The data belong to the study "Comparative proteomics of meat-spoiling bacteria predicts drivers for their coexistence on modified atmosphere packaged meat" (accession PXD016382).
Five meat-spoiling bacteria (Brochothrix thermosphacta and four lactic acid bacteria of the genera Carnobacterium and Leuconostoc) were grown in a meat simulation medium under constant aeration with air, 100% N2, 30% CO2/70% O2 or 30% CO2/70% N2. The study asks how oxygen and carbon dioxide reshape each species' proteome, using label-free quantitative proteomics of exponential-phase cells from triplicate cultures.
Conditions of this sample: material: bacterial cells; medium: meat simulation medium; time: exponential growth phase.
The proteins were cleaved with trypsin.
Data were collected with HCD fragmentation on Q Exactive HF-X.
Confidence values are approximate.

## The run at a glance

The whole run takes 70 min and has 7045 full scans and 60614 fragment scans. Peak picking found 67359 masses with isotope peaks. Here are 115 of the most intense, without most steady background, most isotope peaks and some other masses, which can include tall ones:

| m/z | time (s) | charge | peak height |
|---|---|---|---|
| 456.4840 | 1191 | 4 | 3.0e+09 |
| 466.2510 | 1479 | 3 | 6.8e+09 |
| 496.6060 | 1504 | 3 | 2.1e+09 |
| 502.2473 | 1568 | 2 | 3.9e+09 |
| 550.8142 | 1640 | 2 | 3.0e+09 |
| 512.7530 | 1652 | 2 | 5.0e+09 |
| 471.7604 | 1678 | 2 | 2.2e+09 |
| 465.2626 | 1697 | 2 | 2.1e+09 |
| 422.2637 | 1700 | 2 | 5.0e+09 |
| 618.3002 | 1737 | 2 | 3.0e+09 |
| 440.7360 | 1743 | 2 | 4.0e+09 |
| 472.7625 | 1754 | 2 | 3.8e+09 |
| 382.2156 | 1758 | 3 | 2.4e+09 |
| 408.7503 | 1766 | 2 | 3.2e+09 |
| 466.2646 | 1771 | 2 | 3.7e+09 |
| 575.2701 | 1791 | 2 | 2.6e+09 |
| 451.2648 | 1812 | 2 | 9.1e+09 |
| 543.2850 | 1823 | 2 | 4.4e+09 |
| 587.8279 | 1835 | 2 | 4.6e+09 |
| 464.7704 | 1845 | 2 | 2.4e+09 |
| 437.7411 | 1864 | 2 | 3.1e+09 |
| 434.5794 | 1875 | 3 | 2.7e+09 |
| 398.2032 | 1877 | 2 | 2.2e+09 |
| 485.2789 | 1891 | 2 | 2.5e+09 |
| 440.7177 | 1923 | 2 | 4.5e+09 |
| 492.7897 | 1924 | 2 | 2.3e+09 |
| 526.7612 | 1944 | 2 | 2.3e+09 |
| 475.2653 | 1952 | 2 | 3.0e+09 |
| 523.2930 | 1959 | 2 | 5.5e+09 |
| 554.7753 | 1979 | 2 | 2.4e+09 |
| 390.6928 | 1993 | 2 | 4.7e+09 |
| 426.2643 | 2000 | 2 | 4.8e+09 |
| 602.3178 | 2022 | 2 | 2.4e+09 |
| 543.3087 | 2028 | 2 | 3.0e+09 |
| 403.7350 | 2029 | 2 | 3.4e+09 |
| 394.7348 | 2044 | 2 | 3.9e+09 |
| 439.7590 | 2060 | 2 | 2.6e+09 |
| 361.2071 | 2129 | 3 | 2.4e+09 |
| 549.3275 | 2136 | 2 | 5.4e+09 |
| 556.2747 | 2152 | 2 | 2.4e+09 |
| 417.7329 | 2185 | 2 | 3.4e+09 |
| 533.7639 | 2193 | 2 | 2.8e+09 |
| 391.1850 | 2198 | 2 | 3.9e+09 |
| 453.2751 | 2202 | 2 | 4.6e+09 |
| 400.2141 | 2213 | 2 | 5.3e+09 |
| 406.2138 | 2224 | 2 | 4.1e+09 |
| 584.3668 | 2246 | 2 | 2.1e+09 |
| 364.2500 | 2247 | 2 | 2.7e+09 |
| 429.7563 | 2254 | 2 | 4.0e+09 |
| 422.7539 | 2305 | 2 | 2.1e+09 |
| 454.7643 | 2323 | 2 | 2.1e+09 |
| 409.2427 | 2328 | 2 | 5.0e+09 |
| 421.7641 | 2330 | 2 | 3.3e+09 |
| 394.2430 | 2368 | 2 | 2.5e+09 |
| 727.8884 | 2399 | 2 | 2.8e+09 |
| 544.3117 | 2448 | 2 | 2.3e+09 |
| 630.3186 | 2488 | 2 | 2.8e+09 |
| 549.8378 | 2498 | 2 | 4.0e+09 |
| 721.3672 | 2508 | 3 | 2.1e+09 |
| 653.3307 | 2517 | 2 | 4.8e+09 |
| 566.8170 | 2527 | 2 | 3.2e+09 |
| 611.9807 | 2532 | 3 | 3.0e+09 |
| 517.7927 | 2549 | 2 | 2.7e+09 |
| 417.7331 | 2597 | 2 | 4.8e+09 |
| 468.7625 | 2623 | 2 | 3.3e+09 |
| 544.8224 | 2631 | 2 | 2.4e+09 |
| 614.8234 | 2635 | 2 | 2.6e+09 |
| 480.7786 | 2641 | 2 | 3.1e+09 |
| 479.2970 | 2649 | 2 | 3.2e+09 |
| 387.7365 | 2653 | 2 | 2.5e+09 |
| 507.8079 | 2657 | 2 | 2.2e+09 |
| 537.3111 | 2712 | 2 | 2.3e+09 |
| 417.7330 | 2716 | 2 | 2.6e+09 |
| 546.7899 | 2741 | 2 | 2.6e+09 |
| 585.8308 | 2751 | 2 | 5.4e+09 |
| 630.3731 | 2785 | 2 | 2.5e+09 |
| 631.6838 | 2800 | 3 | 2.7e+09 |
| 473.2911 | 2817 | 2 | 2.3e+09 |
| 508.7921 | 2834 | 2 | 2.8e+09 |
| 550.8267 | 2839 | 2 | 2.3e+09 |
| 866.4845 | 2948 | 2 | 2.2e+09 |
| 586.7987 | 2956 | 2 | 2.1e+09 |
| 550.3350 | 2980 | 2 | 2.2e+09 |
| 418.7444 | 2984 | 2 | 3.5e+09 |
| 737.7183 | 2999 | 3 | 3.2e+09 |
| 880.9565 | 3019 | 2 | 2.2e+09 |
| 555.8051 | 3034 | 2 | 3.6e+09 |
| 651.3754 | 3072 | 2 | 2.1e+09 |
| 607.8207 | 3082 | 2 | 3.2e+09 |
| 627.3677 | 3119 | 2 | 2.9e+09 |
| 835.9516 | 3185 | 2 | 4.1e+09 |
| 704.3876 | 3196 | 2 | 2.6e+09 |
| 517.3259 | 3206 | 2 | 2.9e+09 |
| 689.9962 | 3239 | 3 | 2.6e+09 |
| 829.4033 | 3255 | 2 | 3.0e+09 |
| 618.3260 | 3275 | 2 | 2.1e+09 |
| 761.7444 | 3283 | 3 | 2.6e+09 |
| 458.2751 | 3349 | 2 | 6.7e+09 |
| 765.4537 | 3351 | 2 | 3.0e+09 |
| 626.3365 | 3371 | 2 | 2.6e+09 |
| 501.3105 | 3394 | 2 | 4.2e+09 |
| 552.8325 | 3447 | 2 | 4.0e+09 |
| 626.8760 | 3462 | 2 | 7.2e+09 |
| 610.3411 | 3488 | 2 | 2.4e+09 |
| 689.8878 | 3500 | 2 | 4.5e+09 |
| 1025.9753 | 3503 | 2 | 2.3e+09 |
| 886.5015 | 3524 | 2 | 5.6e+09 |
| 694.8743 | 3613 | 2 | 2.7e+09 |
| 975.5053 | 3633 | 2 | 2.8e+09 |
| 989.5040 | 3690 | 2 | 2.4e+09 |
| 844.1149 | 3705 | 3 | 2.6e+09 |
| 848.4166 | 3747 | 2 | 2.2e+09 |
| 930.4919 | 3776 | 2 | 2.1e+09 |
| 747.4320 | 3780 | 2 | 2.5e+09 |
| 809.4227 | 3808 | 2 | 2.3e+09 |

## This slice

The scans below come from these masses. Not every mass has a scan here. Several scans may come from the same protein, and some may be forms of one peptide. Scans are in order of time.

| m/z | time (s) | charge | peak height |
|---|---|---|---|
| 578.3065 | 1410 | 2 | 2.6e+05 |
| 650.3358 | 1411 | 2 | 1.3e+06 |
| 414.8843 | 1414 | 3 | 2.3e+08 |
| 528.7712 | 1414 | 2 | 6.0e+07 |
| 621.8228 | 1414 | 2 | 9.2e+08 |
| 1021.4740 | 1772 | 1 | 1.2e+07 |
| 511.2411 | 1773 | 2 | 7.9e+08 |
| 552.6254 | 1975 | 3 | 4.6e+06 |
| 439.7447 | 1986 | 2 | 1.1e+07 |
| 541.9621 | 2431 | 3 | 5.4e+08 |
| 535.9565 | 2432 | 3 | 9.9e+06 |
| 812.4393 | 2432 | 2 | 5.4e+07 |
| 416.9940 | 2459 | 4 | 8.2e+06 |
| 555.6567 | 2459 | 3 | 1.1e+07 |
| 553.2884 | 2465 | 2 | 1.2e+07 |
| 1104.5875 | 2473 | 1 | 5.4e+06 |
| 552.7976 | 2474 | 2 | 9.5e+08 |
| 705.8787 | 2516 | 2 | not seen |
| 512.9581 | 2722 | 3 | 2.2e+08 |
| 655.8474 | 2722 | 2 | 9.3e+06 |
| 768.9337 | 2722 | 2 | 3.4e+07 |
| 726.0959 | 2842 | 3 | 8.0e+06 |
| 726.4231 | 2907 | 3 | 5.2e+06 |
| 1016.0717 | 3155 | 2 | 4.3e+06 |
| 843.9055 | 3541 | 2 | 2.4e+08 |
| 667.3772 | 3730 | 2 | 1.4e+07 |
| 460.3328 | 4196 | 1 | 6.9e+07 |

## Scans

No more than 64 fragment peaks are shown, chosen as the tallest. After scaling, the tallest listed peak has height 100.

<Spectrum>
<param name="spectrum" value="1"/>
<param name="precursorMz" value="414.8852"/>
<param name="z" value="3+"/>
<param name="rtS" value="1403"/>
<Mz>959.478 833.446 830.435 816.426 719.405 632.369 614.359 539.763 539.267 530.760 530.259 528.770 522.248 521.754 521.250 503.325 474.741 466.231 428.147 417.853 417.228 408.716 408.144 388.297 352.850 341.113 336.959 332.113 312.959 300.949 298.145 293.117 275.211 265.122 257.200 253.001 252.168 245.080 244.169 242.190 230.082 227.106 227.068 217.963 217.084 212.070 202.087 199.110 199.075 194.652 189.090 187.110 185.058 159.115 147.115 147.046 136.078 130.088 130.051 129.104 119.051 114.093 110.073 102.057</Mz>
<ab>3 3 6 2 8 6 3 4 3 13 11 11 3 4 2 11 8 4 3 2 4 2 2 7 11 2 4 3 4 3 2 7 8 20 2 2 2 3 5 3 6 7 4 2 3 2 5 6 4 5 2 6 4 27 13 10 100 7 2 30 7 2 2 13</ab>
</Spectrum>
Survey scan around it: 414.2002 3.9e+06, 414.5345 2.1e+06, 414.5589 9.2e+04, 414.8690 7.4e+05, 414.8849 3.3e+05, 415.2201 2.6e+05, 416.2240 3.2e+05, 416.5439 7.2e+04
Fragment ions: {"y1 +K": 147.115, "y2 +P": 244.169, "y7": 830.435, "y8 +E": 959.478, "y9^2 +P": 528.770, "y9^3": 352.850, "b2 +SV": 187.110, "y1-H2O": 129.104, "y1-NH3": 130.088, "b5-H2O": 466.231, "b10-H2O^2": 539.763, "a2": 159.115, "imm(E)": 102.057}
Peptide: SVPEAEEEKPK - 0.99
From: PTS system mannose-specific EIIAB component (C122C_1463, A0ABP2B7J4)
Probable co-eluting peptide: YEDNSEDLKK [z=3] - y2 275.211, b2 293.117, y3 388.297, b3 408.144, y4 503.325, y5 632.369, y6 719.405, y7 833.446

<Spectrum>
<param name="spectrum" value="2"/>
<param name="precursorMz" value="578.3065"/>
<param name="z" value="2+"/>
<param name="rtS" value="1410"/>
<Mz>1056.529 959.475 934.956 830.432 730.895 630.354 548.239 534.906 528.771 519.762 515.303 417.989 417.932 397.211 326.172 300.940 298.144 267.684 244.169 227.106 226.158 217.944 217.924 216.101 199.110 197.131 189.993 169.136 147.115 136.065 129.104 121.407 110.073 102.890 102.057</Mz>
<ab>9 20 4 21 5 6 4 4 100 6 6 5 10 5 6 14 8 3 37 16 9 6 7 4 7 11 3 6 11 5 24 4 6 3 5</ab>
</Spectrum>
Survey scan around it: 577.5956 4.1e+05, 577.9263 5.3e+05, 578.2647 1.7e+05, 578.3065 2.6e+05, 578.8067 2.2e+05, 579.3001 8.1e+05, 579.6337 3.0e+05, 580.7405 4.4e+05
Compared with scan 1, this peptide measures about 87.04 Da lighter. The peaks in common include that scan's y1, y2, y7, y8 and y9^2.
Fragment ions: {"y1 +K": 147.115, "y2 +P": 244.169, "y5 +EEK": 630.354, "y7 +AE": 830.432, "y8 +E": 959.475, "y9 +P": 1056.529, "y9^2": 528.771, "b2 +VP": 197.131, "b3 +E": 326.172, "b4 +A": 397.211, "y1-H2O": 129.104, "y2-H2O": 226.158, "y9-H2O^2": 519.762, "a2": 169.136, "int(PE-CO)": 199.110, "int(PE)": 227.106, "int(PEA)": 298.144, "imm(E)": 102.057}
Peptide: VPEAEEEKPK - 0.99
From: PTS system mannose-specific EIIAB component (C122C_1463, A0ABP2B7J4)

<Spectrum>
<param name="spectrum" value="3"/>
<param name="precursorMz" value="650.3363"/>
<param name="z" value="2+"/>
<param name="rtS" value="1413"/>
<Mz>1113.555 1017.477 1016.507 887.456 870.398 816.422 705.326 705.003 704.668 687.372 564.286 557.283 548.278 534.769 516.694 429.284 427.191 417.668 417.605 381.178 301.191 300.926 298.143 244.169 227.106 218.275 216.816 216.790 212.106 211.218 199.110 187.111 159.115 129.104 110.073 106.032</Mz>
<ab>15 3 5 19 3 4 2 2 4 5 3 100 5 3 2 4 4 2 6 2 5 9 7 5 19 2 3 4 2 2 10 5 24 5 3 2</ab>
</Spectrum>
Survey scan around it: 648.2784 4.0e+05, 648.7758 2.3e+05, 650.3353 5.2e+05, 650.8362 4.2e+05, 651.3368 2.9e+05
Against scan 1, this peptide measures about 57.02 Da heavier. Recurring here: that scan's b2 and y2. Moved by the same mass, divided by the ion's charge: that scan's y7 to 887.456, y8 to 1016.507, y9^2 to 557.283.
Fragment ions: {"y2 +PK": 244.169, "y3 +K[Carbamidomethyl]": 429.284, "y5 +EE": 687.372, "y6 +E": 816.422, "y7 +A": 887.456, "y8 +E": 1016.507, "y9 +P": 1113.555, "y9^2": 557.283, "b2 +SV": 187.111, "y1-H2O": 129.104, "y9-H2O^2": 548.278, "a2": 159.115, "int(PE-CO)": 199.110, "int(PE)": 227.106, "int(PEA)": 298.143, "int(PEAE)": 427.191}
Peptide: SVPEAEEEK[Carbamidomethyl]PK - 0.65
From: PTS system mannose-specific EIIAB component (C122C_1463, A0ABP2B7J4), if the peptide is right

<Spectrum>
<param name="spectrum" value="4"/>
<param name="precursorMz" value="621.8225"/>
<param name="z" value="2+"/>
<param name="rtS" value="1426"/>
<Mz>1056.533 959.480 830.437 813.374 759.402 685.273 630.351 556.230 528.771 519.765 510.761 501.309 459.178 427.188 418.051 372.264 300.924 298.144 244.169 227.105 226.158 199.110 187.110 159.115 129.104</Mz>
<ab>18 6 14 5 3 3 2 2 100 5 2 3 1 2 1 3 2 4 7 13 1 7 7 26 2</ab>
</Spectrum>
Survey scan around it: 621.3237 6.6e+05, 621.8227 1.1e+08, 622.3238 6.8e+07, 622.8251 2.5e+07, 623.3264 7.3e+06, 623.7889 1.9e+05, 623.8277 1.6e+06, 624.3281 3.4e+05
The same neutral mass as scan 1, in a different charge state and at about the same time. The peaks in common include scan 1's b2, y2, y7, y8 and y9^2.
Fragment ions: {"y2 +PK": 244.169, "y3 +K": 372.264, "y4 +E": 501.309, "y5 +E": 630.351, "y6 +E": 759.402, "y7 +A": 830.437, "y8 +E": 959.480, "y9 +P": 1056.533, "y9^2": 528.771, "b2 +SV": 187.110, "y1-H2O": 129.104, "y2-H2O": 226.158, "y9-H2O^2": 519.765, "a2": 159.115, "int(PE-CO)": 199.110, "int(PE)": 227.105, "int(PEA)": 298.144, "int(PEAE)": 427.188, "int(EAEE)": 459.178, "int(PEAEE)": 556.230, "int(PEAEEE)": 685.273}
Peptide: SVPEAEEEKPK - 0.99
From: PTS system mannose-specific EIIAB component (C122C_1463, A0ABP2B7J4)

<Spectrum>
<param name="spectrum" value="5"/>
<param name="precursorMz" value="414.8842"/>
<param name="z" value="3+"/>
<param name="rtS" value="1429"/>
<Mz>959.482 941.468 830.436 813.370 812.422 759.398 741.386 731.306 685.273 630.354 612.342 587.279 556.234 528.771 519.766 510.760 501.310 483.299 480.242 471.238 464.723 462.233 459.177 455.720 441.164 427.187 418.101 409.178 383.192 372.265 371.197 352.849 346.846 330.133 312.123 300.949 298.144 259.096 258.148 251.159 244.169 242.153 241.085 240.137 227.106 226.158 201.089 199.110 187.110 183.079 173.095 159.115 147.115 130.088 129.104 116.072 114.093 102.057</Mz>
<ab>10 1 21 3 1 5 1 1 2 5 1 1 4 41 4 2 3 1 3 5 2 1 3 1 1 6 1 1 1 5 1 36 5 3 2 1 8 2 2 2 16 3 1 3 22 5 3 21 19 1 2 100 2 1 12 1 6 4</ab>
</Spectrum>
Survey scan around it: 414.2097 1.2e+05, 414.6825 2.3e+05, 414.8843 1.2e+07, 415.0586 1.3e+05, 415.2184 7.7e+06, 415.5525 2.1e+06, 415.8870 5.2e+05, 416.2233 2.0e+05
The same neutral mass as scan 4, at another charge and at about the same time. Recurring here: scan 4's y2, y3, y4, y5, y6, y7, y8 and y9^2.
Fragment ions: {"y1 +K": 147.115, "y2 +P": 244.169, "y3 +K": 372.265, "y4 +E": 501.310, "y4^2": 251.159, "y5 +E": 630.354, "y6 +E": 759.398, "y7 +A": 830.436, "y8 +E": 959.482, "y8^2": 480.242, "y9^2 +P": 528.771, "y9^3": 352.849, "b2 +SV": 187.110, "y1-H2O": 129.104, "y1-NH3": 130.088, "y2-H2O": 226.158, "y4-H2O": 483.299, "y4-H2O^2": 242.153, "y5-H2O": 612.342, "y6-H2O": 741.386, "y6-H2O^2": 371.197, "y7-H2O": 812.422, "y8-H2O": 941.468, "y8-H2O^2": 471.238, "y9-H2O^2": 519.766, "a2": 159.115, "int(EA-CO)": 173.095, "int(EA-H2O)": 183.079, "int(PE-CO)": 199.110, "int(EA)": 201.089, "int(PE)": 227.106, "int(EK-H2O)": 240.137, "int(EE-H2O)": 241.085, "int(EK)": 258.148, "int(EE)": 259.096, "int(PEA)": 298.144, "int(EAE-H2O)": 312.123, "int(EAE)": 330.133, "int(PEAE)": 427.187, "int(EAEE)": 459.177, "int(PEAEE)": 556.234, "int(PEAEEE)": 685.273, "imm(E)": 102.057}
Peptide: SVPEAEEEKPK - 0.99
From: PTS system mannose-specific EIIAB component (C122C_1463, A0ABP2B7J4)

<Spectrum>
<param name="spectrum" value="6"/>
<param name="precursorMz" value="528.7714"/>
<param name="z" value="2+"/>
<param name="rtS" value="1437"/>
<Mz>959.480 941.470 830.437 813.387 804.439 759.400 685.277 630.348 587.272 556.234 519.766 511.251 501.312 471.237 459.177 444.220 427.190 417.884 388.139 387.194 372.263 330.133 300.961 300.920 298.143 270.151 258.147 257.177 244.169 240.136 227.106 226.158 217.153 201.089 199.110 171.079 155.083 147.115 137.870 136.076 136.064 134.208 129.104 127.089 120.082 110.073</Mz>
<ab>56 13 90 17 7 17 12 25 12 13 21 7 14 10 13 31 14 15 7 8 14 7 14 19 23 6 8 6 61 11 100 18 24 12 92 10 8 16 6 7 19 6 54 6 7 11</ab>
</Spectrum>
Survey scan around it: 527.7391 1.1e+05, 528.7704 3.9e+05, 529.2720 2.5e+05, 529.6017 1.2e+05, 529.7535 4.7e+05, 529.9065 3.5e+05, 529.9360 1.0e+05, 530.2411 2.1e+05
Relative to scan 2, this peptide measures about 99.07 Da lighter. The peaks in common include scan 2's y1, y2, y5, y7 and y8. Shifted by that mass: scan 2's b3 to 227.106 (b2 here), b4 to 298.143 (b3 here).
Fragment ions: {"y1 +K": 147.115, "y2 +P": 244.169, "y3 +K": 372.263, "y4 +E": 501.312, "y5 +E": 630.348, "y6 +E": 759.400, "y7 +A": 830.437, "y8 +E": 959.480, "b2 +PE": 227.106, "b3 +A": 298.143, "b4 +E": 427.190, "b5 +E": 556.234, "b6 +E": 685.277, "y1-H2O": 129.104, "y2-H2O": 226.158, "y8-H2O": 941.470, "y8-H2O^2": 471.237, "a2": 199.110, "a3": 270.151, "precursor-H2O^2": 519.766, "int(EA)": 201.089, "int(EK-H2O)": 240.136, "int(EK)": 258.147, "int(EAE)": 330.133, "int(EEK)": 387.194, "int(EEE)": 388.139, "int(EAEE)": 459.177}
Peptide: PEAEEEKPK - 0.99
From: PTS system mannose-specific EIIAB component (C122C_1463, A0ABP2B7J4)

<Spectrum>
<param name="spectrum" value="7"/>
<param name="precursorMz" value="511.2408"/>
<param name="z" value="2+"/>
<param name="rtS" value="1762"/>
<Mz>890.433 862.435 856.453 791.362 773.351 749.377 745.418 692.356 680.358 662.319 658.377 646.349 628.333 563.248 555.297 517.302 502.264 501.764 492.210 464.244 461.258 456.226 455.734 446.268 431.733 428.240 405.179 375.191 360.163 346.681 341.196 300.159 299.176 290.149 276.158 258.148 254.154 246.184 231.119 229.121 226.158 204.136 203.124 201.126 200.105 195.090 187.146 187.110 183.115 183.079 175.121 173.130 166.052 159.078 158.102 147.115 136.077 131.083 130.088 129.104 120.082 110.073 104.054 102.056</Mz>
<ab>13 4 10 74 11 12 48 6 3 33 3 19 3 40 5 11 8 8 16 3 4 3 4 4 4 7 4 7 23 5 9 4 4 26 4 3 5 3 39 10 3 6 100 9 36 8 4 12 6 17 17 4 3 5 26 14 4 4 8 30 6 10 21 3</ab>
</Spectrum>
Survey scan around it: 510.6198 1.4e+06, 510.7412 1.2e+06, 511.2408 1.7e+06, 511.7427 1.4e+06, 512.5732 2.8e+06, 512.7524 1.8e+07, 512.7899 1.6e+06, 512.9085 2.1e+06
Fragment ions: {"y1 +R": 175.121, "y2 +D": 290.149, "y3 +D": 405.179, "y4 +S": 492.210, "y5 +A": 563.248, "y6 +V": 662.319, "y7 +E": 791.362, "y8 +V": 890.433, "b2 +MV": 231.119, "b3 +E": 360.163, "y7-H2O": 773.351, "a2": 203.124, "int(AS-CO)": 131.083, "int(AS)": 159.078, "int(VE-CO)": 201.126, "int(VE)": 229.121, "int(VAS)": 258.148, "int(EVA)": 300.159, "imm(E)": 102.056, "imm(M)": 104.054}
Peptide: MVEVASDDR - 0.99
From: PTS system mannose-specific EIIAB component (C122C_1463, A0ABP2B7J4)

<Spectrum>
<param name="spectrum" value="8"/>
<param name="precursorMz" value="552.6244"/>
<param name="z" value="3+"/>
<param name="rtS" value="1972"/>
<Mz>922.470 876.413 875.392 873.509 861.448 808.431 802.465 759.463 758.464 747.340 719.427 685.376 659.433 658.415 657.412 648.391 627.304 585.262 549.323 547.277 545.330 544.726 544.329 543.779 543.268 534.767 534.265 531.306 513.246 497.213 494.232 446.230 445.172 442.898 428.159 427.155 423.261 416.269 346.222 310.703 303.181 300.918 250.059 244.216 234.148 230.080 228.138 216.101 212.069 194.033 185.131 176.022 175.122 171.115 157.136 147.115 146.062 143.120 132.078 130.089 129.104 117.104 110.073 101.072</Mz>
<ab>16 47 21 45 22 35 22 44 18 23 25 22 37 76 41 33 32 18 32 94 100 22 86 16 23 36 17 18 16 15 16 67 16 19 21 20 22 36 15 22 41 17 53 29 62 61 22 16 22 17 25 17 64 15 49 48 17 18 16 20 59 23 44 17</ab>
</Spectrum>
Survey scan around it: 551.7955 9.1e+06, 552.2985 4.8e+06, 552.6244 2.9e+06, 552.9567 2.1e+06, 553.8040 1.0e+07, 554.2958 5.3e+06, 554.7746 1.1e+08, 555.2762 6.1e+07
Fragment ions: {"y1 +K": 147.115, "y2 +S": 234.148, "y4 +PD": 446.230, "y5 +T": 547.277, "b5": 549.323, "b6 +V": 648.391, "b7 +A": 719.427, "y1-H2O": 129.104, "y1-NH3": 130.089, "y6-H2O": 747.340, "b5-H2O": 531.306, "b8-H2O": 802.465, "b9-H2O": 873.509, "imm(Q)": 101.072, "imm(H)": 110.073}
Peptide: LLHGQVATAW[Dioxidation]TPDSK - 0.90
From: PTS system mannose-specific EIIAB component (C122C_1463, A0ABP2B7J4)

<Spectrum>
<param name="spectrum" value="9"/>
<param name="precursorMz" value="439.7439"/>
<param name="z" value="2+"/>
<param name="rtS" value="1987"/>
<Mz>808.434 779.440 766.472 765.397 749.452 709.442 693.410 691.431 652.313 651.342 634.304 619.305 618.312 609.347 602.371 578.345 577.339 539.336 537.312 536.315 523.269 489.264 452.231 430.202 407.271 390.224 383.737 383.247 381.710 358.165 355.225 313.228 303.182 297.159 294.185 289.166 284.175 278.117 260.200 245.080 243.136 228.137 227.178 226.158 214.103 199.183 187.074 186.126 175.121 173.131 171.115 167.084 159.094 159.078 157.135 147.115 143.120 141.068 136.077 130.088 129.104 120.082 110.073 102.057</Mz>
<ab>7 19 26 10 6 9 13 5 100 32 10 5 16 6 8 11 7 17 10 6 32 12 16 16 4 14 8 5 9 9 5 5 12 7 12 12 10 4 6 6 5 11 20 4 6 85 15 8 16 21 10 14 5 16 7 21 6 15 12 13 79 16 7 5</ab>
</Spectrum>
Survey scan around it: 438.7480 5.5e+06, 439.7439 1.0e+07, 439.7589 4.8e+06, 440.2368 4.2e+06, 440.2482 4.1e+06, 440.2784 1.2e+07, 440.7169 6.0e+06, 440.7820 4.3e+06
Fragment ions: {"y1 +R": 175.121, "y3 +GG": 289.166, "y4 +Y": 452.231, "y5 +A": 523.269, "y6 +E": 652.313, "y7 +I": 765.397, "b2 +LI": 227.178, "y6-H2O": 634.304, "a2": 199.183, "int(YGG)": 278.117, "imm(E)": 102.057, "imm(Y)": 136.077}
Peptide: LIEAYGGR - 0.99
From: PTS system mannose-specific EIIAB component (C122C_1463, A0ABP2B7J4)

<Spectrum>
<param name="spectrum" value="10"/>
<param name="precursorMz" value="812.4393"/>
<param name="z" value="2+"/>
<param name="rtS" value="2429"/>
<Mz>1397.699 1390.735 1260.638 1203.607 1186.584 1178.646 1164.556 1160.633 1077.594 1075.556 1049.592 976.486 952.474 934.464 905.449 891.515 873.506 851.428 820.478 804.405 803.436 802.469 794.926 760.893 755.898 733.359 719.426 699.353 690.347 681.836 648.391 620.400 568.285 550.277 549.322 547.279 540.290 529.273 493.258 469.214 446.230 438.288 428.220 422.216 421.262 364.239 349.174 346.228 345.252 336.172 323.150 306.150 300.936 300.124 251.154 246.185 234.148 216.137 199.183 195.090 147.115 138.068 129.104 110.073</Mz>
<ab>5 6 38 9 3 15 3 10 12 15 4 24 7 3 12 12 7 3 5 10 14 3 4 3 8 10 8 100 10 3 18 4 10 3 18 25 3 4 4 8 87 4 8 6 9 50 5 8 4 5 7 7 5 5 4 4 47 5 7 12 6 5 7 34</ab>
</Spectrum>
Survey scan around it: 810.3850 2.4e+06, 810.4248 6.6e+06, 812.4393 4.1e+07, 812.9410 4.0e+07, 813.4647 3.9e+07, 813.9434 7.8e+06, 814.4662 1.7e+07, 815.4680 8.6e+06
Relative to scan 8, the neutral mass is about 31.99 Da lighter. Shared peaks include that scan's b5, b6, b7, y1, y2, y4 and y5.
Fragment ions: {"y1 +K": 147.115, "y2 +S": 234.148, "y3 +D": 349.174, "y4 +P": 446.230, "y5 +T": 547.279, "y6 +W": 733.359, "y7 +A": 804.405, "y8 +T": 905.449, "y9 +A": 976.486, "y10 +V": 1075.556, "y11 +Q": 1203.607, "y12 +G": 1260.638, "y13 +H": 1397.699, "y13^2": 699.353, "y14^2 +L": 755.898, "b3 +LLH": 364.239, "b4 +G": 421.262, "b5 +Q": 549.322, "b6 +V": 648.391, "b7 +A": 719.426, "b8 +T": 820.478, "b9 +A": 891.515, "b10 +W": 1077.594, "b11 +T": 1178.646, "b13 +PD": 1390.735, "y1-H2O": 129.104, "y2-H2O": 216.137, "y4-H2O": 428.220, "y10-H2O^2": 529.273, "y11-NH3": 1186.584, "y13-H2O^2": 690.347, "b3-H2O": 346.228, "b8-H2O": 802.469, "b9-H2O": 873.506, "b11-H2O": 1160.633, "a2": 199.183, "a6": 620.400, "precursor-H2O^2": 803.436, "int(HG)": 195.090, "int(LH)": 251.154, "int(PDS)": 300.124, "int(HGQ)": 323.150, "imm(H)": 110.073}
Peptide: LLHGQVATAWTPDSK - 0.99
From: PTS system mannose-specific EIIAB component (C122C_1463, A0ABP2B7J4)

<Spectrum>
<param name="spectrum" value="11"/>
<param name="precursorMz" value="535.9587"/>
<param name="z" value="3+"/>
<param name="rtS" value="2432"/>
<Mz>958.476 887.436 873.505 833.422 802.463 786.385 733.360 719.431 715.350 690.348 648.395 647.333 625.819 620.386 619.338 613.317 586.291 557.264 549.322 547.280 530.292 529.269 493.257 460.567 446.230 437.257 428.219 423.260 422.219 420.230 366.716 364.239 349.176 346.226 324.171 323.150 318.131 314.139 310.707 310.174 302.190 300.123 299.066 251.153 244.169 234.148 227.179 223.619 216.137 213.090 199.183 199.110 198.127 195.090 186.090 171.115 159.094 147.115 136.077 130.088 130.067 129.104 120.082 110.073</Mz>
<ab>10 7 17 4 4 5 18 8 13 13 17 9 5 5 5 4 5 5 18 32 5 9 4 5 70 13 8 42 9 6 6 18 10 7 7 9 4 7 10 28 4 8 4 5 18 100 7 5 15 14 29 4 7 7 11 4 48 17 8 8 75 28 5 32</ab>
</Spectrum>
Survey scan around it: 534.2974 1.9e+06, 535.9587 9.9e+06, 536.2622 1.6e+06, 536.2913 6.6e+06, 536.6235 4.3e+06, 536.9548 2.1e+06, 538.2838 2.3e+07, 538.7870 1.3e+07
Against scan 10, this peptide measures about 18.01 Da lighter. The peaks in common include that scan's b6, b7, y1, y2, y3, y4, y5 and y6. Shifted by that mass, divided by the ion's charge: scan 10's b8 to 802.463, b9 to 873.505, y8 to 887.436, y9 to 958.476, y13^2 to 690.348.
Fragment ions: {"y1 +K": 147.115, "y2 +S": 234.148, "y3 +D": 349.176, "y4 +P": 446.230, "y4^2": 223.619, "y5 +T": 547.280, "y6 +W": 733.360, "y8 +T[Dehydrated]A": 887.436, "y9 +A": 958.476, "y13^2": 690.348, "y13^3": 460.567, "b2 +LL": 227.179, "b3 +H": 364.239, "b5 +GQ": 549.322, "b6 +V": 648.395, "b7 +A": 719.431, "b8 +T[Dehydrated]": 802.463, "b9 +A": 873.505, "b9^2": 437.257, "b10^2 +W": 530.292, "y1-H2O": 129.104, "y1-NH3": 130.088, "y2-H2O": 216.137, "y4-H2O": 428.219, "y6-H2O": 715.350, "y7-H2O": 786.385, "b3-H2O": 346.226, "a2": 199.183, "int(VA)": 171.115, "int(GQ)": 186.090, "int(HG)": 195.090, "int(TP)": 199.110, "int(PD)": 213.090, "int(LH)": 251.153, "int(PDS)": 300.123, "int(TPD)": 314.139, "int(HGQ)": 323.150, "int(HGQV)": 422.219, "imm(H)": 110.073, "imm(W)": 159.094}
Peptide: LLHGQVAT[Dehydrated]AWTPDSK - 0.75
From: PTS system mannose-specific EIIAB component (C122C_1463, A0ABP2B7J4), if the peptide is right

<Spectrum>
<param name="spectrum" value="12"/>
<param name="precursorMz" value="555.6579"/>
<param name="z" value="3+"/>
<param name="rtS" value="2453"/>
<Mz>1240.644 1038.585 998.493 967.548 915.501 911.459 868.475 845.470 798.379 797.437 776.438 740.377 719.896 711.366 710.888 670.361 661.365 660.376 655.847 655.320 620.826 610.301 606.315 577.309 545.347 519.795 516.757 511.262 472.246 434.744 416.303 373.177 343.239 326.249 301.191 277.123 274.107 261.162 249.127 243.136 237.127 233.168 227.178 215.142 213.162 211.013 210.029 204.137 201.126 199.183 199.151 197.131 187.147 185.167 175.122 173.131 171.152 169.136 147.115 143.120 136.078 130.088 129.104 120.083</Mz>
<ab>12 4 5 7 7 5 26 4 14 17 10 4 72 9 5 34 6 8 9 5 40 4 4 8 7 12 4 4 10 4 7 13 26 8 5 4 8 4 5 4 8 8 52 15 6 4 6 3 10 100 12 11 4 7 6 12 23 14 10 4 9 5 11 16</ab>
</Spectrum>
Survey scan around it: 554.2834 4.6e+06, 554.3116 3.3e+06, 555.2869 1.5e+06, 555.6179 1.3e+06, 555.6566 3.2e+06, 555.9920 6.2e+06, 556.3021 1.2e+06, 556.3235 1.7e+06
Fragment ions: {"y1 +K": 147.115, "y3 +LR": 416.303, "y4 +E": 545.347, "y5 +D": 660.376, "y6 +H": 797.437, "y7 +A": 868.475, "y7^2": 434.744, "y8 +V": 967.548, "y9 +A": 1038.585, "y9^2": 519.795, "y10^2 +D": 577.309, "y11 +S": 1240.644, "y11^2": 620.826, "y12^2 +V": 670.361, "y13^2 +V": 719.896, "y14^2 +I": 776.438, "b2 +II": 227.178, "b3 +V": 326.249, "y1-H2O": 129.104, "y1-NH3": 130.088, "y13-H2O^2": 710.888, "a2": 199.183, "int(IV-CO)": 185.167, "int(IV)": 213.162, "int(EL-CO)": 215.142, "int(EL)": 243.136, "int(SDA)": 274.107, "int(VSDA)": 373.177}
Peptide: IIVVSDAVAHDELRK - 0.99
From: PTS system mannose-specific EIIAB component (C122C_1463, A0ABP2B7J4)

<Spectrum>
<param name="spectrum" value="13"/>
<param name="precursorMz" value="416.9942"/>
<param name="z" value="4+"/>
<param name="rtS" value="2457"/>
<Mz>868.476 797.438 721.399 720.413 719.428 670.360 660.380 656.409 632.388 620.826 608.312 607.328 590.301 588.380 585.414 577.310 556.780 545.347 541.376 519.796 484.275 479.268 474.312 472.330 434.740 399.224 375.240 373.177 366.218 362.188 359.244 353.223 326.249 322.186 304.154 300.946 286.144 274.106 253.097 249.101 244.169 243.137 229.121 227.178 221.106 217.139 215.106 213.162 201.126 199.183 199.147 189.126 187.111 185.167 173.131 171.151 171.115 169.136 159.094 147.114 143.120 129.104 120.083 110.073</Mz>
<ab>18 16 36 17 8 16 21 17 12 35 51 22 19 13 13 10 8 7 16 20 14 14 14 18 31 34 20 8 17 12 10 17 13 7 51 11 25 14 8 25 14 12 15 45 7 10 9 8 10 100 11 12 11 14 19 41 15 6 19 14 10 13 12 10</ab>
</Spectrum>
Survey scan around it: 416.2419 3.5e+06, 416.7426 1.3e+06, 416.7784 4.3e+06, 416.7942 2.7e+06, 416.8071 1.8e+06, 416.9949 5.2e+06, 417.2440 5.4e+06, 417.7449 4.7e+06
Same neutral mass as scan 12, at another charge and at about the same time. Recurring here: that scan's y5, y6, y7, y7^2, y9^2, y10^2, y11^2 and y12^2.
Fragment ions: {"y1 +K": 147.114, "y4 +ELR": 545.347, "y5 +D": 660.380, "y6 +H": 797.438, "y6^2": 399.224, "y7 +A": 868.476, "y7^2": 434.740, "y8^2 +V": 484.275, "y9^2 +A": 519.796, "y10^2 +D": 577.310, "y11^2 +S": 620.826, "y12^2 +V": 670.360, "b2 +II": 227.178, "b3 +V": 326.249, "y1-H2O": 129.104, "a2": 199.183, "int(SDA)": 274.106, "int(DAV)": 286.144, "int(VSDA)": 373.177, "imm(H)": 110.073}
Peptide: IIVVSDAVAHDELRK - 0.99
From: PTS system mannose-specific EIIAB component (C122C_1463, A0ABP2B7J4)

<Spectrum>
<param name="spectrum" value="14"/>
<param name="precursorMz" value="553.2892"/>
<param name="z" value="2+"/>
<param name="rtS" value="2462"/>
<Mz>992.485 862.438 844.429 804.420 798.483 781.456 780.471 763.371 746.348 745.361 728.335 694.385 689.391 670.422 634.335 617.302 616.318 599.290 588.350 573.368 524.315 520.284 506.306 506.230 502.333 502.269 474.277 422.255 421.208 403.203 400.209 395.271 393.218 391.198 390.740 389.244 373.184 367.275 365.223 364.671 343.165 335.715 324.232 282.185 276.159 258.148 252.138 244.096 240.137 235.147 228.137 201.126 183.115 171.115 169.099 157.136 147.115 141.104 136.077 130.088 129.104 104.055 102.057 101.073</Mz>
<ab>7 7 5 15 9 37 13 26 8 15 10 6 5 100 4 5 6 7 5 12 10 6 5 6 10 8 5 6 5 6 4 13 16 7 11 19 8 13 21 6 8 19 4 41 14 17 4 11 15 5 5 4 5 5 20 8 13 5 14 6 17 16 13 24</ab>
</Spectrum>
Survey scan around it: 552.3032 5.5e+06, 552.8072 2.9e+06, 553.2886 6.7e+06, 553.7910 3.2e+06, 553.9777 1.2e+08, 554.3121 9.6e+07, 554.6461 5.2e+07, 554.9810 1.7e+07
Fragment ions: {"y1 +K": 147.115, "y7": 689.391, "y8 +N[Deamidated]": 804.420, "y10 +GM": 992.485, "b2 +LG": 171.115, "y1-H2O": 129.104, "y1-NH3": 130.088, "y2-NH3": 201.126, "imm(M)": 104.055}
Peptide: LGMN[Deamidated]TAADLAK - 0.90
From: PTS system mannose-specific EIIAB component (C122C_1463, A0ABP2B7J4)

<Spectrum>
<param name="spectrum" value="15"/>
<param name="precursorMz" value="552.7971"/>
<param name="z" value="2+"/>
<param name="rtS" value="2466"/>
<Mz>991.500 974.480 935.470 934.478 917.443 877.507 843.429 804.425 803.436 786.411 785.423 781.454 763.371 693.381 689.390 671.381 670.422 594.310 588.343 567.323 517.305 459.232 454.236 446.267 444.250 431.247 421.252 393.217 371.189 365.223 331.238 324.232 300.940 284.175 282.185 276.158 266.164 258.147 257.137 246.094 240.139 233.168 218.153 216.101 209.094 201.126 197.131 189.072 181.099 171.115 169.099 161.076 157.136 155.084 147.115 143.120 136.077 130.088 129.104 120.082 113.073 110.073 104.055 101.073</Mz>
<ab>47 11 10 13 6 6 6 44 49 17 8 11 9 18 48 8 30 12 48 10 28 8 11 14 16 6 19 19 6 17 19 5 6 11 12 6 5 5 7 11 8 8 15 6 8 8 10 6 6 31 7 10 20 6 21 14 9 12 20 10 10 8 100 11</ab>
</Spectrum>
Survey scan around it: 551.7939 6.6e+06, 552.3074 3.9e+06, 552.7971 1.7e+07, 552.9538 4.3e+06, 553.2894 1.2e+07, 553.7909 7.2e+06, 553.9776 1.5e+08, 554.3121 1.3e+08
Against scan 14, this peptide measures about 0.98 Da lighter. Shared peaks include that scan's b2, y1 and y7. Shifted by that mass: scan 14's y8 to 803.436, y10 to 991.500.
Fragment ions: {"y1 +K": 147.115, "y2 +A": 218.153, "y3 +L": 331.238, "y4 +D": 446.267, "y5 +A": 517.305, "y6 +A": 588.343, "y7 +T": 689.390, "y8 +N": 803.436, "y9 +M": 934.478, "y10 +G": 991.500, "b2 +LG": 171.115, "y1-H2O": 129.104, "y1-NH3": 130.088, "y2-NH3": 201.126, "y7-H2O": 671.381, "y8-H2O": 785.423, "y8-NH3": 786.411, "y8-H2O^2": 393.217, "y9-NH3": 917.443, "y9-NH3^2": 459.232, "y10-NH3": 974.480, "a2": 143.120, "int(GM-CO)": 161.076, "int(GM)": 189.072, "int(NT)": 216.101, "int(MN)": 246.094, "imm(M)": 104.055}
Peptide: LGMNTAADLAK - 0.99
From: PTS system mannose-specific EIIAB component (C122C_1463, A0ABP2B7J4)

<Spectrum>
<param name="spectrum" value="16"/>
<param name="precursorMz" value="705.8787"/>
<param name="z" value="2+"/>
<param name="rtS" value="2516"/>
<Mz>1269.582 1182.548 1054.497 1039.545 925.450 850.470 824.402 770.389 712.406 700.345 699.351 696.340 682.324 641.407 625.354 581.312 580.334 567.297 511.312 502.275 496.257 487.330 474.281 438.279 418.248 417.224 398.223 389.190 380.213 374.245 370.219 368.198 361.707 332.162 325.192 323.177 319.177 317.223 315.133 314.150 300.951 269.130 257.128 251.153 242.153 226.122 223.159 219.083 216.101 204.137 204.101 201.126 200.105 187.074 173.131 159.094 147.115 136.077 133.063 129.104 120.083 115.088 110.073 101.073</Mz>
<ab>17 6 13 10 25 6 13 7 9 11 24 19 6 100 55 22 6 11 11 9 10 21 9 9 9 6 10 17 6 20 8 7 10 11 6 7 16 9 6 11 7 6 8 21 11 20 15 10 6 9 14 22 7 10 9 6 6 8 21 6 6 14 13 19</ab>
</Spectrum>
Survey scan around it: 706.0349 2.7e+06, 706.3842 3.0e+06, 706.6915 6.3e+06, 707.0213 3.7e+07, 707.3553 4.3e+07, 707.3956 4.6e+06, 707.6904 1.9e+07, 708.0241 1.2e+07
Fragment ions: {"y1 +N": 133.063, "y2 +A": 204.101, "y3 +Q": 332.162, "y7": 699.351, "y8 +A": 770.389, "b2 +SL": 201.126, "b7": 712.406, "y2-NH3": 187.074, "y3-H2O": 314.150, "y3-NH3": 315.133, "y7-NH3": 682.324, "y9-NH3": 824.402, "a2": 173.131, "imm(Q)": 101.073}
Peptide: SLIQQAAPNGVQAN - 0.90
From: PTS system mannose-specific EIIAB component (C122C_1463, A0ABP2B7J4)

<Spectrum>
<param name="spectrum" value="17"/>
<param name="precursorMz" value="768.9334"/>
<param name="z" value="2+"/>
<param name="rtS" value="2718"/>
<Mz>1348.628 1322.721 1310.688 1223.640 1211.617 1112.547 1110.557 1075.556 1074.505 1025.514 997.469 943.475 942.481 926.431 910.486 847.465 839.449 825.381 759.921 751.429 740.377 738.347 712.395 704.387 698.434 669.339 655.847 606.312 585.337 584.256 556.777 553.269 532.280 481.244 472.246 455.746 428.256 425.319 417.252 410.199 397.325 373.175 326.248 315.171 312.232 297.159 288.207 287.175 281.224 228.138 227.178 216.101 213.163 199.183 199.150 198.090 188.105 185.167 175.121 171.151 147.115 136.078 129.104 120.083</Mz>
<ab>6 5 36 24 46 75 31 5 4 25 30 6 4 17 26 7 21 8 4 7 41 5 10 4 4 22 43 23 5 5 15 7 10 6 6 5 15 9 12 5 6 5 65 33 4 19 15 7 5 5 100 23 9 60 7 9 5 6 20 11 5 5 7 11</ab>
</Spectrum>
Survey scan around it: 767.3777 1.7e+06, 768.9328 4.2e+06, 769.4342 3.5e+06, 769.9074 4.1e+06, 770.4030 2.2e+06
Relative to scan 13, this peptide measures about 128.10 Da lighter. Recurring here: that scan's b2 and b3. Moved by the same mass, divided by the ion's charge: that scan's y4 to 417.252 (y3 here), y5 to 532.280 (y4 here), y6 to 669.339 (y5 here), y7 to 740.377 (y6 here), y9^2 to 455.746 (y8^2 here).
Fragment ions: {"y1 +R": 175.121, "y2 +L": 288.207, "y3 +E": 417.252, "y4 +D": 532.280, "y5 +H": 669.339, "y6 +A": 740.377, "y7 +V": 839.449, "y8 +A": 910.486, "y8^2": 455.746, "y9 +D": 1025.514, "y10 +S": 1112.547, "y10^2": 556.777, "y11 +V": 1211.617, "y11^2": 606.312, "y12 +V": 1310.688, "y12^2": 655.847, "y13^2 +I": 712.395, "b2 +II": 227.178, "b3 +V": 326.248, "b4 +V": 425.319, "a2": 199.183, "a4": 397.325, "precursor-H2O^2": 759.921, "int(IV-CO)": 185.167, "int(IV)": 213.163, "int(IVV)": 312.232, "int(VSDA)": 373.175}
Peptide: IIVVSDAVAHDELR - 0.99
From: PTS system mannose-specific EIIAB component (C122C_1463, A0ABP2B7J4)
Probable co-eluting peptide: NTVIIATSNAGFSDK [z=2] - y1 147.115, b2 216.101, b3 315.171, b4 428.256, y5 553.269, y7 738.347, y8 825.381, y9 926.431, y10 997.469, y11 1110.557, y12 1223.640

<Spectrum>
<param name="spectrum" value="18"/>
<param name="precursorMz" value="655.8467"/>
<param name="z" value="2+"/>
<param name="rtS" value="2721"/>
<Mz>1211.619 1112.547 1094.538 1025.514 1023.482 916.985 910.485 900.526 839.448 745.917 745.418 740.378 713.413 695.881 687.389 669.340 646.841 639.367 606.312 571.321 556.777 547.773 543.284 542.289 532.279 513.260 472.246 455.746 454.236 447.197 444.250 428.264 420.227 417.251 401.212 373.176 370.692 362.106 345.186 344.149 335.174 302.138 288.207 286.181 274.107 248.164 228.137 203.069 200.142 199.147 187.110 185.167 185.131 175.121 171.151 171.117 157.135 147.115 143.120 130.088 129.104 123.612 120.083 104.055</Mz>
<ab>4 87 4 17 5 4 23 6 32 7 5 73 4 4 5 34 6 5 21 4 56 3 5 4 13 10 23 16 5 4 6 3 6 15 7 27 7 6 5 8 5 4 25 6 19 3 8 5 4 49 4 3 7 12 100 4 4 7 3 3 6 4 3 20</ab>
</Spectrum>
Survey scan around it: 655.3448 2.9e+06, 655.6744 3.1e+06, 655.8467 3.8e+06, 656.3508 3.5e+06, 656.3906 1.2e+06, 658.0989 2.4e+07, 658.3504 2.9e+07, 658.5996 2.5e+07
Against scan 17, the neutral mass is about 226.17 Da lighter. The two peak together, so the shorter may have broken off the longer in the ion source. Shared peaks include that scan's y7, y8, y8^2, y9, y10, y10^2, y11 and y11^2. Shifted by that mass: scan 17's b4 to 199.147 (b2 here).
Fragment ions: {"y1 +R": 175.121, "y2 +L": 288.207, "y3 +E": 417.251, "y4 +D": 532.279, "y5 +H": 669.340, "y6 +A": 740.378, "y6^2": 370.692, "y7 +V": 839.448, "y7^2": 420.227, "y8 +A": 910.485, "y8^2": 455.746, "y9 +D": 1025.514, "y9^2": 513.260, "y10 +S": 1112.547, "y10^2": 556.777, "y11 +V": 1211.619, "y11^2": 606.312, "b2 +VV": 199.147, "b3 +S": 286.181, "b4 +D": 401.212, "b5 +A": 472.246, "b6 +V": 571.321, "b10": 1023.482, "y10-H2O": 1094.538, "y10-H2O^2": 547.773, "b5-H2O": 454.236, "a2": 171.151, "a5": 444.250, "precursor-H2O^2": 646.841, "int(VS)": 187.110, "int(SD)": 203.069, "int(SDA)": 274.107, "int(VSD)": 302.138, "int(VSDA)": 373.176}
Peptide: VVSDAVAHDELR - 0.99
From: PTS system mannose-specific EIIAB component (C122C_1463, A0ABP2B7J4)

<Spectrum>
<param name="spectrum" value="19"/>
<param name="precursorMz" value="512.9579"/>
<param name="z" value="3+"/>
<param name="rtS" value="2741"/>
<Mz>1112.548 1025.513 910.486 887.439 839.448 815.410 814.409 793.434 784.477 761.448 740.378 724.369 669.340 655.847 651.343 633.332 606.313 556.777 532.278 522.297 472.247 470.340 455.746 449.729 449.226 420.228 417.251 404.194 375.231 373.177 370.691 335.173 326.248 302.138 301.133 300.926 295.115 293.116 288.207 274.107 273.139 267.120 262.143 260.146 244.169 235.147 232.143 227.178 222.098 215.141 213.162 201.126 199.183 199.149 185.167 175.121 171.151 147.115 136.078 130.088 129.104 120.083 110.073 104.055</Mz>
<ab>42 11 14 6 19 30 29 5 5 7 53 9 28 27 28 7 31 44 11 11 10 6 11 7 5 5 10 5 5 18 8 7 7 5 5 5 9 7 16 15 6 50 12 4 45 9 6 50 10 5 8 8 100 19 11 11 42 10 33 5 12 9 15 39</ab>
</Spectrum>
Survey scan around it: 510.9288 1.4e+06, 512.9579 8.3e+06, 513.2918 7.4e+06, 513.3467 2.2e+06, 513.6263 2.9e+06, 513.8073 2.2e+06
The same neutral mass as scan 17, in a different charge state and at about the same time. Shared peaks include scan 17's y7, y8, y8^2, y9, y10, y10^2, y11^2 and y12^2.
Fragment ions: {"y1 +R": 175.121, "y2 +L": 288.207, "y3 +E": 417.251, "y4 +D": 532.278, "y5 +H": 669.340, "y5^2": 335.173, "y6 +A": 740.378, "y6^2": 370.691, "y7 +V": 839.448, "y7^2": 420.228, "y8 +A": 910.486, "y8^2": 455.746, "y9 +D": 1025.513, "y10 +S": 1112.548, "y10^2": 556.777, "y11^2 +V": 606.313, "y12^2 +V": 655.847, "b2 +II": 227.178, "b3 +V": 326.248, "a2": 199.183, "int(IV-CO)": 185.167, "int(IV)": 213.162, "int(SDA)": 274.107, "int(VSD)": 302.138, "int(VSDA)": 373.177, "imm(H)": 110.073}
Peptide: IIVVSDAVAHDELR - 0.99
From: PTS system mannose-specific EIIAB component (C122C_1463, A0ABP2B7J4)

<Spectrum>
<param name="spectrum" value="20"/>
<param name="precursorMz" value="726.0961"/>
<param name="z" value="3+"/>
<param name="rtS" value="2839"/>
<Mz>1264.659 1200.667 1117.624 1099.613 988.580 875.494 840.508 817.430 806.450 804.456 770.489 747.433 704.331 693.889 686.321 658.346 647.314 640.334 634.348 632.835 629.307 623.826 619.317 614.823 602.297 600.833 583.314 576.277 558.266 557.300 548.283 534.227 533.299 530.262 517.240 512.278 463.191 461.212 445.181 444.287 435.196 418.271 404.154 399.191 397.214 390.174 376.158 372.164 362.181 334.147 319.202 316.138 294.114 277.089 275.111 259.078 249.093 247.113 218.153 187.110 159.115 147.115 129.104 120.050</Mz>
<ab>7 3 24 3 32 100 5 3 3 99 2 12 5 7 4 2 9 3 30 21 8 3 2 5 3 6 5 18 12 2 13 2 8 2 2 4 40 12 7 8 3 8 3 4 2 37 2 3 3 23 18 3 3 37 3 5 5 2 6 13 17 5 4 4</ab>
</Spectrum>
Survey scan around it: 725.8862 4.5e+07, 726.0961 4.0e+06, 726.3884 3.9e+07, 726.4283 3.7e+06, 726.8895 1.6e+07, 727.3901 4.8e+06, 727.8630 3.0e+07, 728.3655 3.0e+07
Fragment ions: none made
Peptide: no peptide assigned

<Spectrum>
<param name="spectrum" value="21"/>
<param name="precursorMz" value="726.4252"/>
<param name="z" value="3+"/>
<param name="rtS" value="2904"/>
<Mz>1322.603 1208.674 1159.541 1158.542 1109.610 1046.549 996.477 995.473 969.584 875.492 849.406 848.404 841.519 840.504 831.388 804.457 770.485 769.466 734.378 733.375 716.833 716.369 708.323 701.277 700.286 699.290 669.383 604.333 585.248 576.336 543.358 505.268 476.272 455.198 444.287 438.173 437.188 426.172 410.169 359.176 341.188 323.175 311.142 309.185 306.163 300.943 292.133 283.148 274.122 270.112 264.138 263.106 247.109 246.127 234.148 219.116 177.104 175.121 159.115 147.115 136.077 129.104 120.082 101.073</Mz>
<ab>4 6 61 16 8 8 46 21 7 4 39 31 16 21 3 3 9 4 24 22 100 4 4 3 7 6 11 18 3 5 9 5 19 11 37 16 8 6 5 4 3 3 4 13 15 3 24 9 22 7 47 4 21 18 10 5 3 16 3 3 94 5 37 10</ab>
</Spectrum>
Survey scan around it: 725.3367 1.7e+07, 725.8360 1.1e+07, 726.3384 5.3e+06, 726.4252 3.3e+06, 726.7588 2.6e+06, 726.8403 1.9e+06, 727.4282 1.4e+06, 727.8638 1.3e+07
Fragment ions: {"y1 +K": 147.115, "y2 +S": 234.148, "y4 +PI": 444.287, "y5 +V": 543.358, "y7 +NI": 770.485, "y8 +A": 841.519, "y9 +Q": 969.584, "y13^2": 669.383, "y16^2 +QAA": 804.457, "b7": 769.466, "b8 +A": 840.504, "b11 +PN[Deamidated]G": 1109.610, "b12 +V": 1208.674, "y1-H2O": 129.104, "imm(Q)": 101.073}
Peptide: KSLIQQAAPN[Deamidated]GVQANIVPISK - 0.85
From: PTS system mannose-specific EIIAB component (C122C_1463, A0ABP2B7J4)

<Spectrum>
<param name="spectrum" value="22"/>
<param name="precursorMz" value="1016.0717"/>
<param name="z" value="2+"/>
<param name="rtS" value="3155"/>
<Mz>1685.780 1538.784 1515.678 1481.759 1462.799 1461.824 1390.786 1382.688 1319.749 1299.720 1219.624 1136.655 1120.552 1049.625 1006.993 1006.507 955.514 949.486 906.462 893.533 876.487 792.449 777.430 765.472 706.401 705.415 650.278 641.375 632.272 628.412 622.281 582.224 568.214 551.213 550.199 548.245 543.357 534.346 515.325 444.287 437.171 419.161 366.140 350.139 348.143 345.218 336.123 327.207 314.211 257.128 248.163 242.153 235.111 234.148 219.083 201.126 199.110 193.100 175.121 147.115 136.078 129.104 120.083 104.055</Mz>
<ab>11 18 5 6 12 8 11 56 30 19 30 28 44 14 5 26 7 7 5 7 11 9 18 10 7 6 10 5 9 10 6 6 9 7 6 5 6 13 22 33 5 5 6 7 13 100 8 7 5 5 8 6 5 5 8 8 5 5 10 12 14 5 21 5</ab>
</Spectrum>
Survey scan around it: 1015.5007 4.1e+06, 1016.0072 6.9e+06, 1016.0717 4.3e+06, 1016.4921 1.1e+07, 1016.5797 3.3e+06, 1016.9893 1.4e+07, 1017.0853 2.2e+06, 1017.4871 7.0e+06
Fragment ions: {"y1 +K": 147.115, "y2 +S": 234.148, "y4 +PI": 444.287, "y5 +V": 543.357, "y13": 1319.749, "y14 +A": 1390.786, "y15 +A": 1461.824, "b2 +SL": 201.126, "b3 +I": 314.211, "b6 +QQA": 641.375, "y1-H2O": 129.104}
Peptide: SLIQQAAPN[Ammonia-loss]GVQANIVPISK - 0.15; else SLIQQAAPNGVQAN[Ammonia-loss]IVPISK - 0.15; else SLIQQAAPNGVQ[Ammonia-loss]ANIVPISK - 0.05
The peaks do not settle the modification site.
From: PTS system mannose-specific EIIAB component (C122C_1463, A0ABP2B7J4), if the peptide is right

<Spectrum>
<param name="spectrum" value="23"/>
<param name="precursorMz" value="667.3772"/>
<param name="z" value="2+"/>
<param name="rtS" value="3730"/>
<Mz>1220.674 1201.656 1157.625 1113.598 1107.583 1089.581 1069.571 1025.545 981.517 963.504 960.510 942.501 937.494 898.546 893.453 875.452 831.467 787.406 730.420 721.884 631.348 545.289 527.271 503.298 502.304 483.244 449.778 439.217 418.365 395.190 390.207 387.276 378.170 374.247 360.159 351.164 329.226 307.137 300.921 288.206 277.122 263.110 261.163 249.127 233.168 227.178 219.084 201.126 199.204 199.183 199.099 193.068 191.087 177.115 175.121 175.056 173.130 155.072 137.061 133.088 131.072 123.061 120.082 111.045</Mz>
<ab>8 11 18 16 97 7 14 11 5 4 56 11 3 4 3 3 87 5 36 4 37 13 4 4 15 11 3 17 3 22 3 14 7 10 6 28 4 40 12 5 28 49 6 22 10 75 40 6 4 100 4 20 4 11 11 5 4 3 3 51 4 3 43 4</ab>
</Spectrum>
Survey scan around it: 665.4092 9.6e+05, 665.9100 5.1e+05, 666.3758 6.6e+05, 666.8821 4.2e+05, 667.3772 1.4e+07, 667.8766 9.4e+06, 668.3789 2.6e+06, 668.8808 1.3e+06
Fragment ions: {"y1 +R": 175.121, "y2 +L": 288.206, "y3 +V": 387.276, "y4 +D": 502.304, "y5 +E": 631.348, "y6 +V": 730.420, "y7 +T": 831.467, "y8 +E": 960.510, "y9 +F": 1107.583, "y10 +L": 1220.674, "b2 +LL": 227.178, "b3 +F": 374.247, "b4 +E": 503.298, "y8-H2O": 942.501, "y9-H2O^2": 545.289, "a2": 199.183, "int(TV-CO)": 173.130, "int(TV)": 201.126, "int(LF-CO)": 233.168, "int(FE-CO)": 249.127, "int(LF)": 261.163, "int(FE)": 277.122, "int(FET-H2O)": 360.159, "int(FET)": 378.170, "int(LFE)": 390.207, "imm(F)": 120.082}
Peptide: LLFETVEDVLR - 0.99
From: PTS system mannose-specific EIIAB component (C122C_1463, A0ABP2B7J4)

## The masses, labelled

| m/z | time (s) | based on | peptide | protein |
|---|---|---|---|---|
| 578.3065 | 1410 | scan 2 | VPEAEEEKPK | PTS system mannose-specific EIIAB component (A0ABP2B7J4) |
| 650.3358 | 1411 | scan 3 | SVPEAEEEK[Carbamidomethyl]PK (uncertain) | PTS system mannose-specific EIIAB component (A0ABP2B7J4), if the peptide is right |
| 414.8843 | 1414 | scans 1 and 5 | SVPEAEEEKPK | PTS system mannose-specific EIIAB component (A0ABP2B7J4) |
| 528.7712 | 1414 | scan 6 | PEAEEEKPK | PTS system mannose-specific EIIAB component (A0ABP2B7J4) |
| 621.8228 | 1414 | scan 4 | SVPEAEEEKPK | PTS system mannose-specific EIIAB component (A0ABP2B7J4) |
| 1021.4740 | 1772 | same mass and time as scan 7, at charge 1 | MVEVASDDR | PTS system mannose-specific EIIAB component (A0ABP2B7J4) |
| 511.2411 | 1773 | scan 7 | MVEVASDDR | PTS system mannose-specific EIIAB component (A0ABP2B7J4) |
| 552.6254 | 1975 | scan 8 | LLHGQVATAW[Dioxidation]TPDSK | PTS system mannose-specific EIIAB component (A0ABP2B7J4) |
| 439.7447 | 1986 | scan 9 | LIEAYGGR | PTS system mannose-specific EIIAB component (A0ABP2B7J4) |
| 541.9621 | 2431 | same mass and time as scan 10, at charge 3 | LLHGQVATAWTPDSK | PTS system mannose-specific EIIAB component (A0ABP2B7J4) |
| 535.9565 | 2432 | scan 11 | LLHGQVAT[Dehydrated]AWTPDSK (uncertain) | PTS system mannose-specific EIIAB component (A0ABP2B7J4), if the peptide is right |
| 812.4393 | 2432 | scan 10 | LLHGQVATAWTPDSK | PTS system mannose-specific EIIAB component (A0ABP2B7J4) |
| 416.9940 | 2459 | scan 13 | IIVVSDAVAHDELRK | PTS system mannose-specific EIIAB component (A0ABP2B7J4) |
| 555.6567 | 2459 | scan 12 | IIVVSDAVAHDELRK | PTS system mannose-specific EIIAB component (A0ABP2B7J4) |
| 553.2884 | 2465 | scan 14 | LGMN[Deamidated]TAADLAK | PTS system mannose-specific EIIAB component (A0ABP2B7J4) |
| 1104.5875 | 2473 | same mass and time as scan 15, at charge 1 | LGMNTAADLAK | PTS system mannose-specific EIIAB component (A0ABP2B7J4) |
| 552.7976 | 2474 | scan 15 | LGMNTAADLAK | PTS system mannose-specific EIIAB component (A0ABP2B7J4) |
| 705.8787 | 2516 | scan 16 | SLIQQAAPNGVQAN | PTS system mannose-specific EIIAB component (A0ABP2B7J4) |
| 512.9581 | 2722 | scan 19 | IIVVSDAVAHDELR | PTS system mannose-specific EIIAB component (A0ABP2B7J4) |
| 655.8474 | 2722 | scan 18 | VVSDAVAHDELR | PTS system mannose-specific EIIAB component (A0ABP2B7J4) |
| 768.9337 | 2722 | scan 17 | IIVVSDAVAHDELR | PTS system mannose-specific EIIAB component (A0ABP2B7J4) |
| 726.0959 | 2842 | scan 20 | unassigned | - |
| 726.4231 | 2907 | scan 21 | KSLIQQAAPN[Deamidated]GVQANIVPISK | PTS system mannose-specific EIIAB component (A0ABP2B7J4) |
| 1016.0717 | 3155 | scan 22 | SLIQQAAPN[Ammonia-loss]GVQANIVPISK (only a guess) | PTS system mannose-specific EIIAB component (A0ABP2B7J4), if the peptide is right |
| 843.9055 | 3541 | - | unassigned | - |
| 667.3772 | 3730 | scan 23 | LLFETVEDVLR | PTS system mannose-specific EIIAB component (A0ABP2B7J4) |
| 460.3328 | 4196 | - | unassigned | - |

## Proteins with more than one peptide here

- Scans 1, 2, 4, 5, 6, 7, 8, 9, 10, 12, 13, 14, 15, 16, 17, 18, 19, 21 and 23: 13 peptides of PTS system mannose-specific EIIAB component (C122C_1463, A0ABP2B7J4). These scans cover residues 98-116, 128-138, 165-179, 183-226 and 234-244 of its 316 residues. Scans 3, 11 and 22 may belong here too.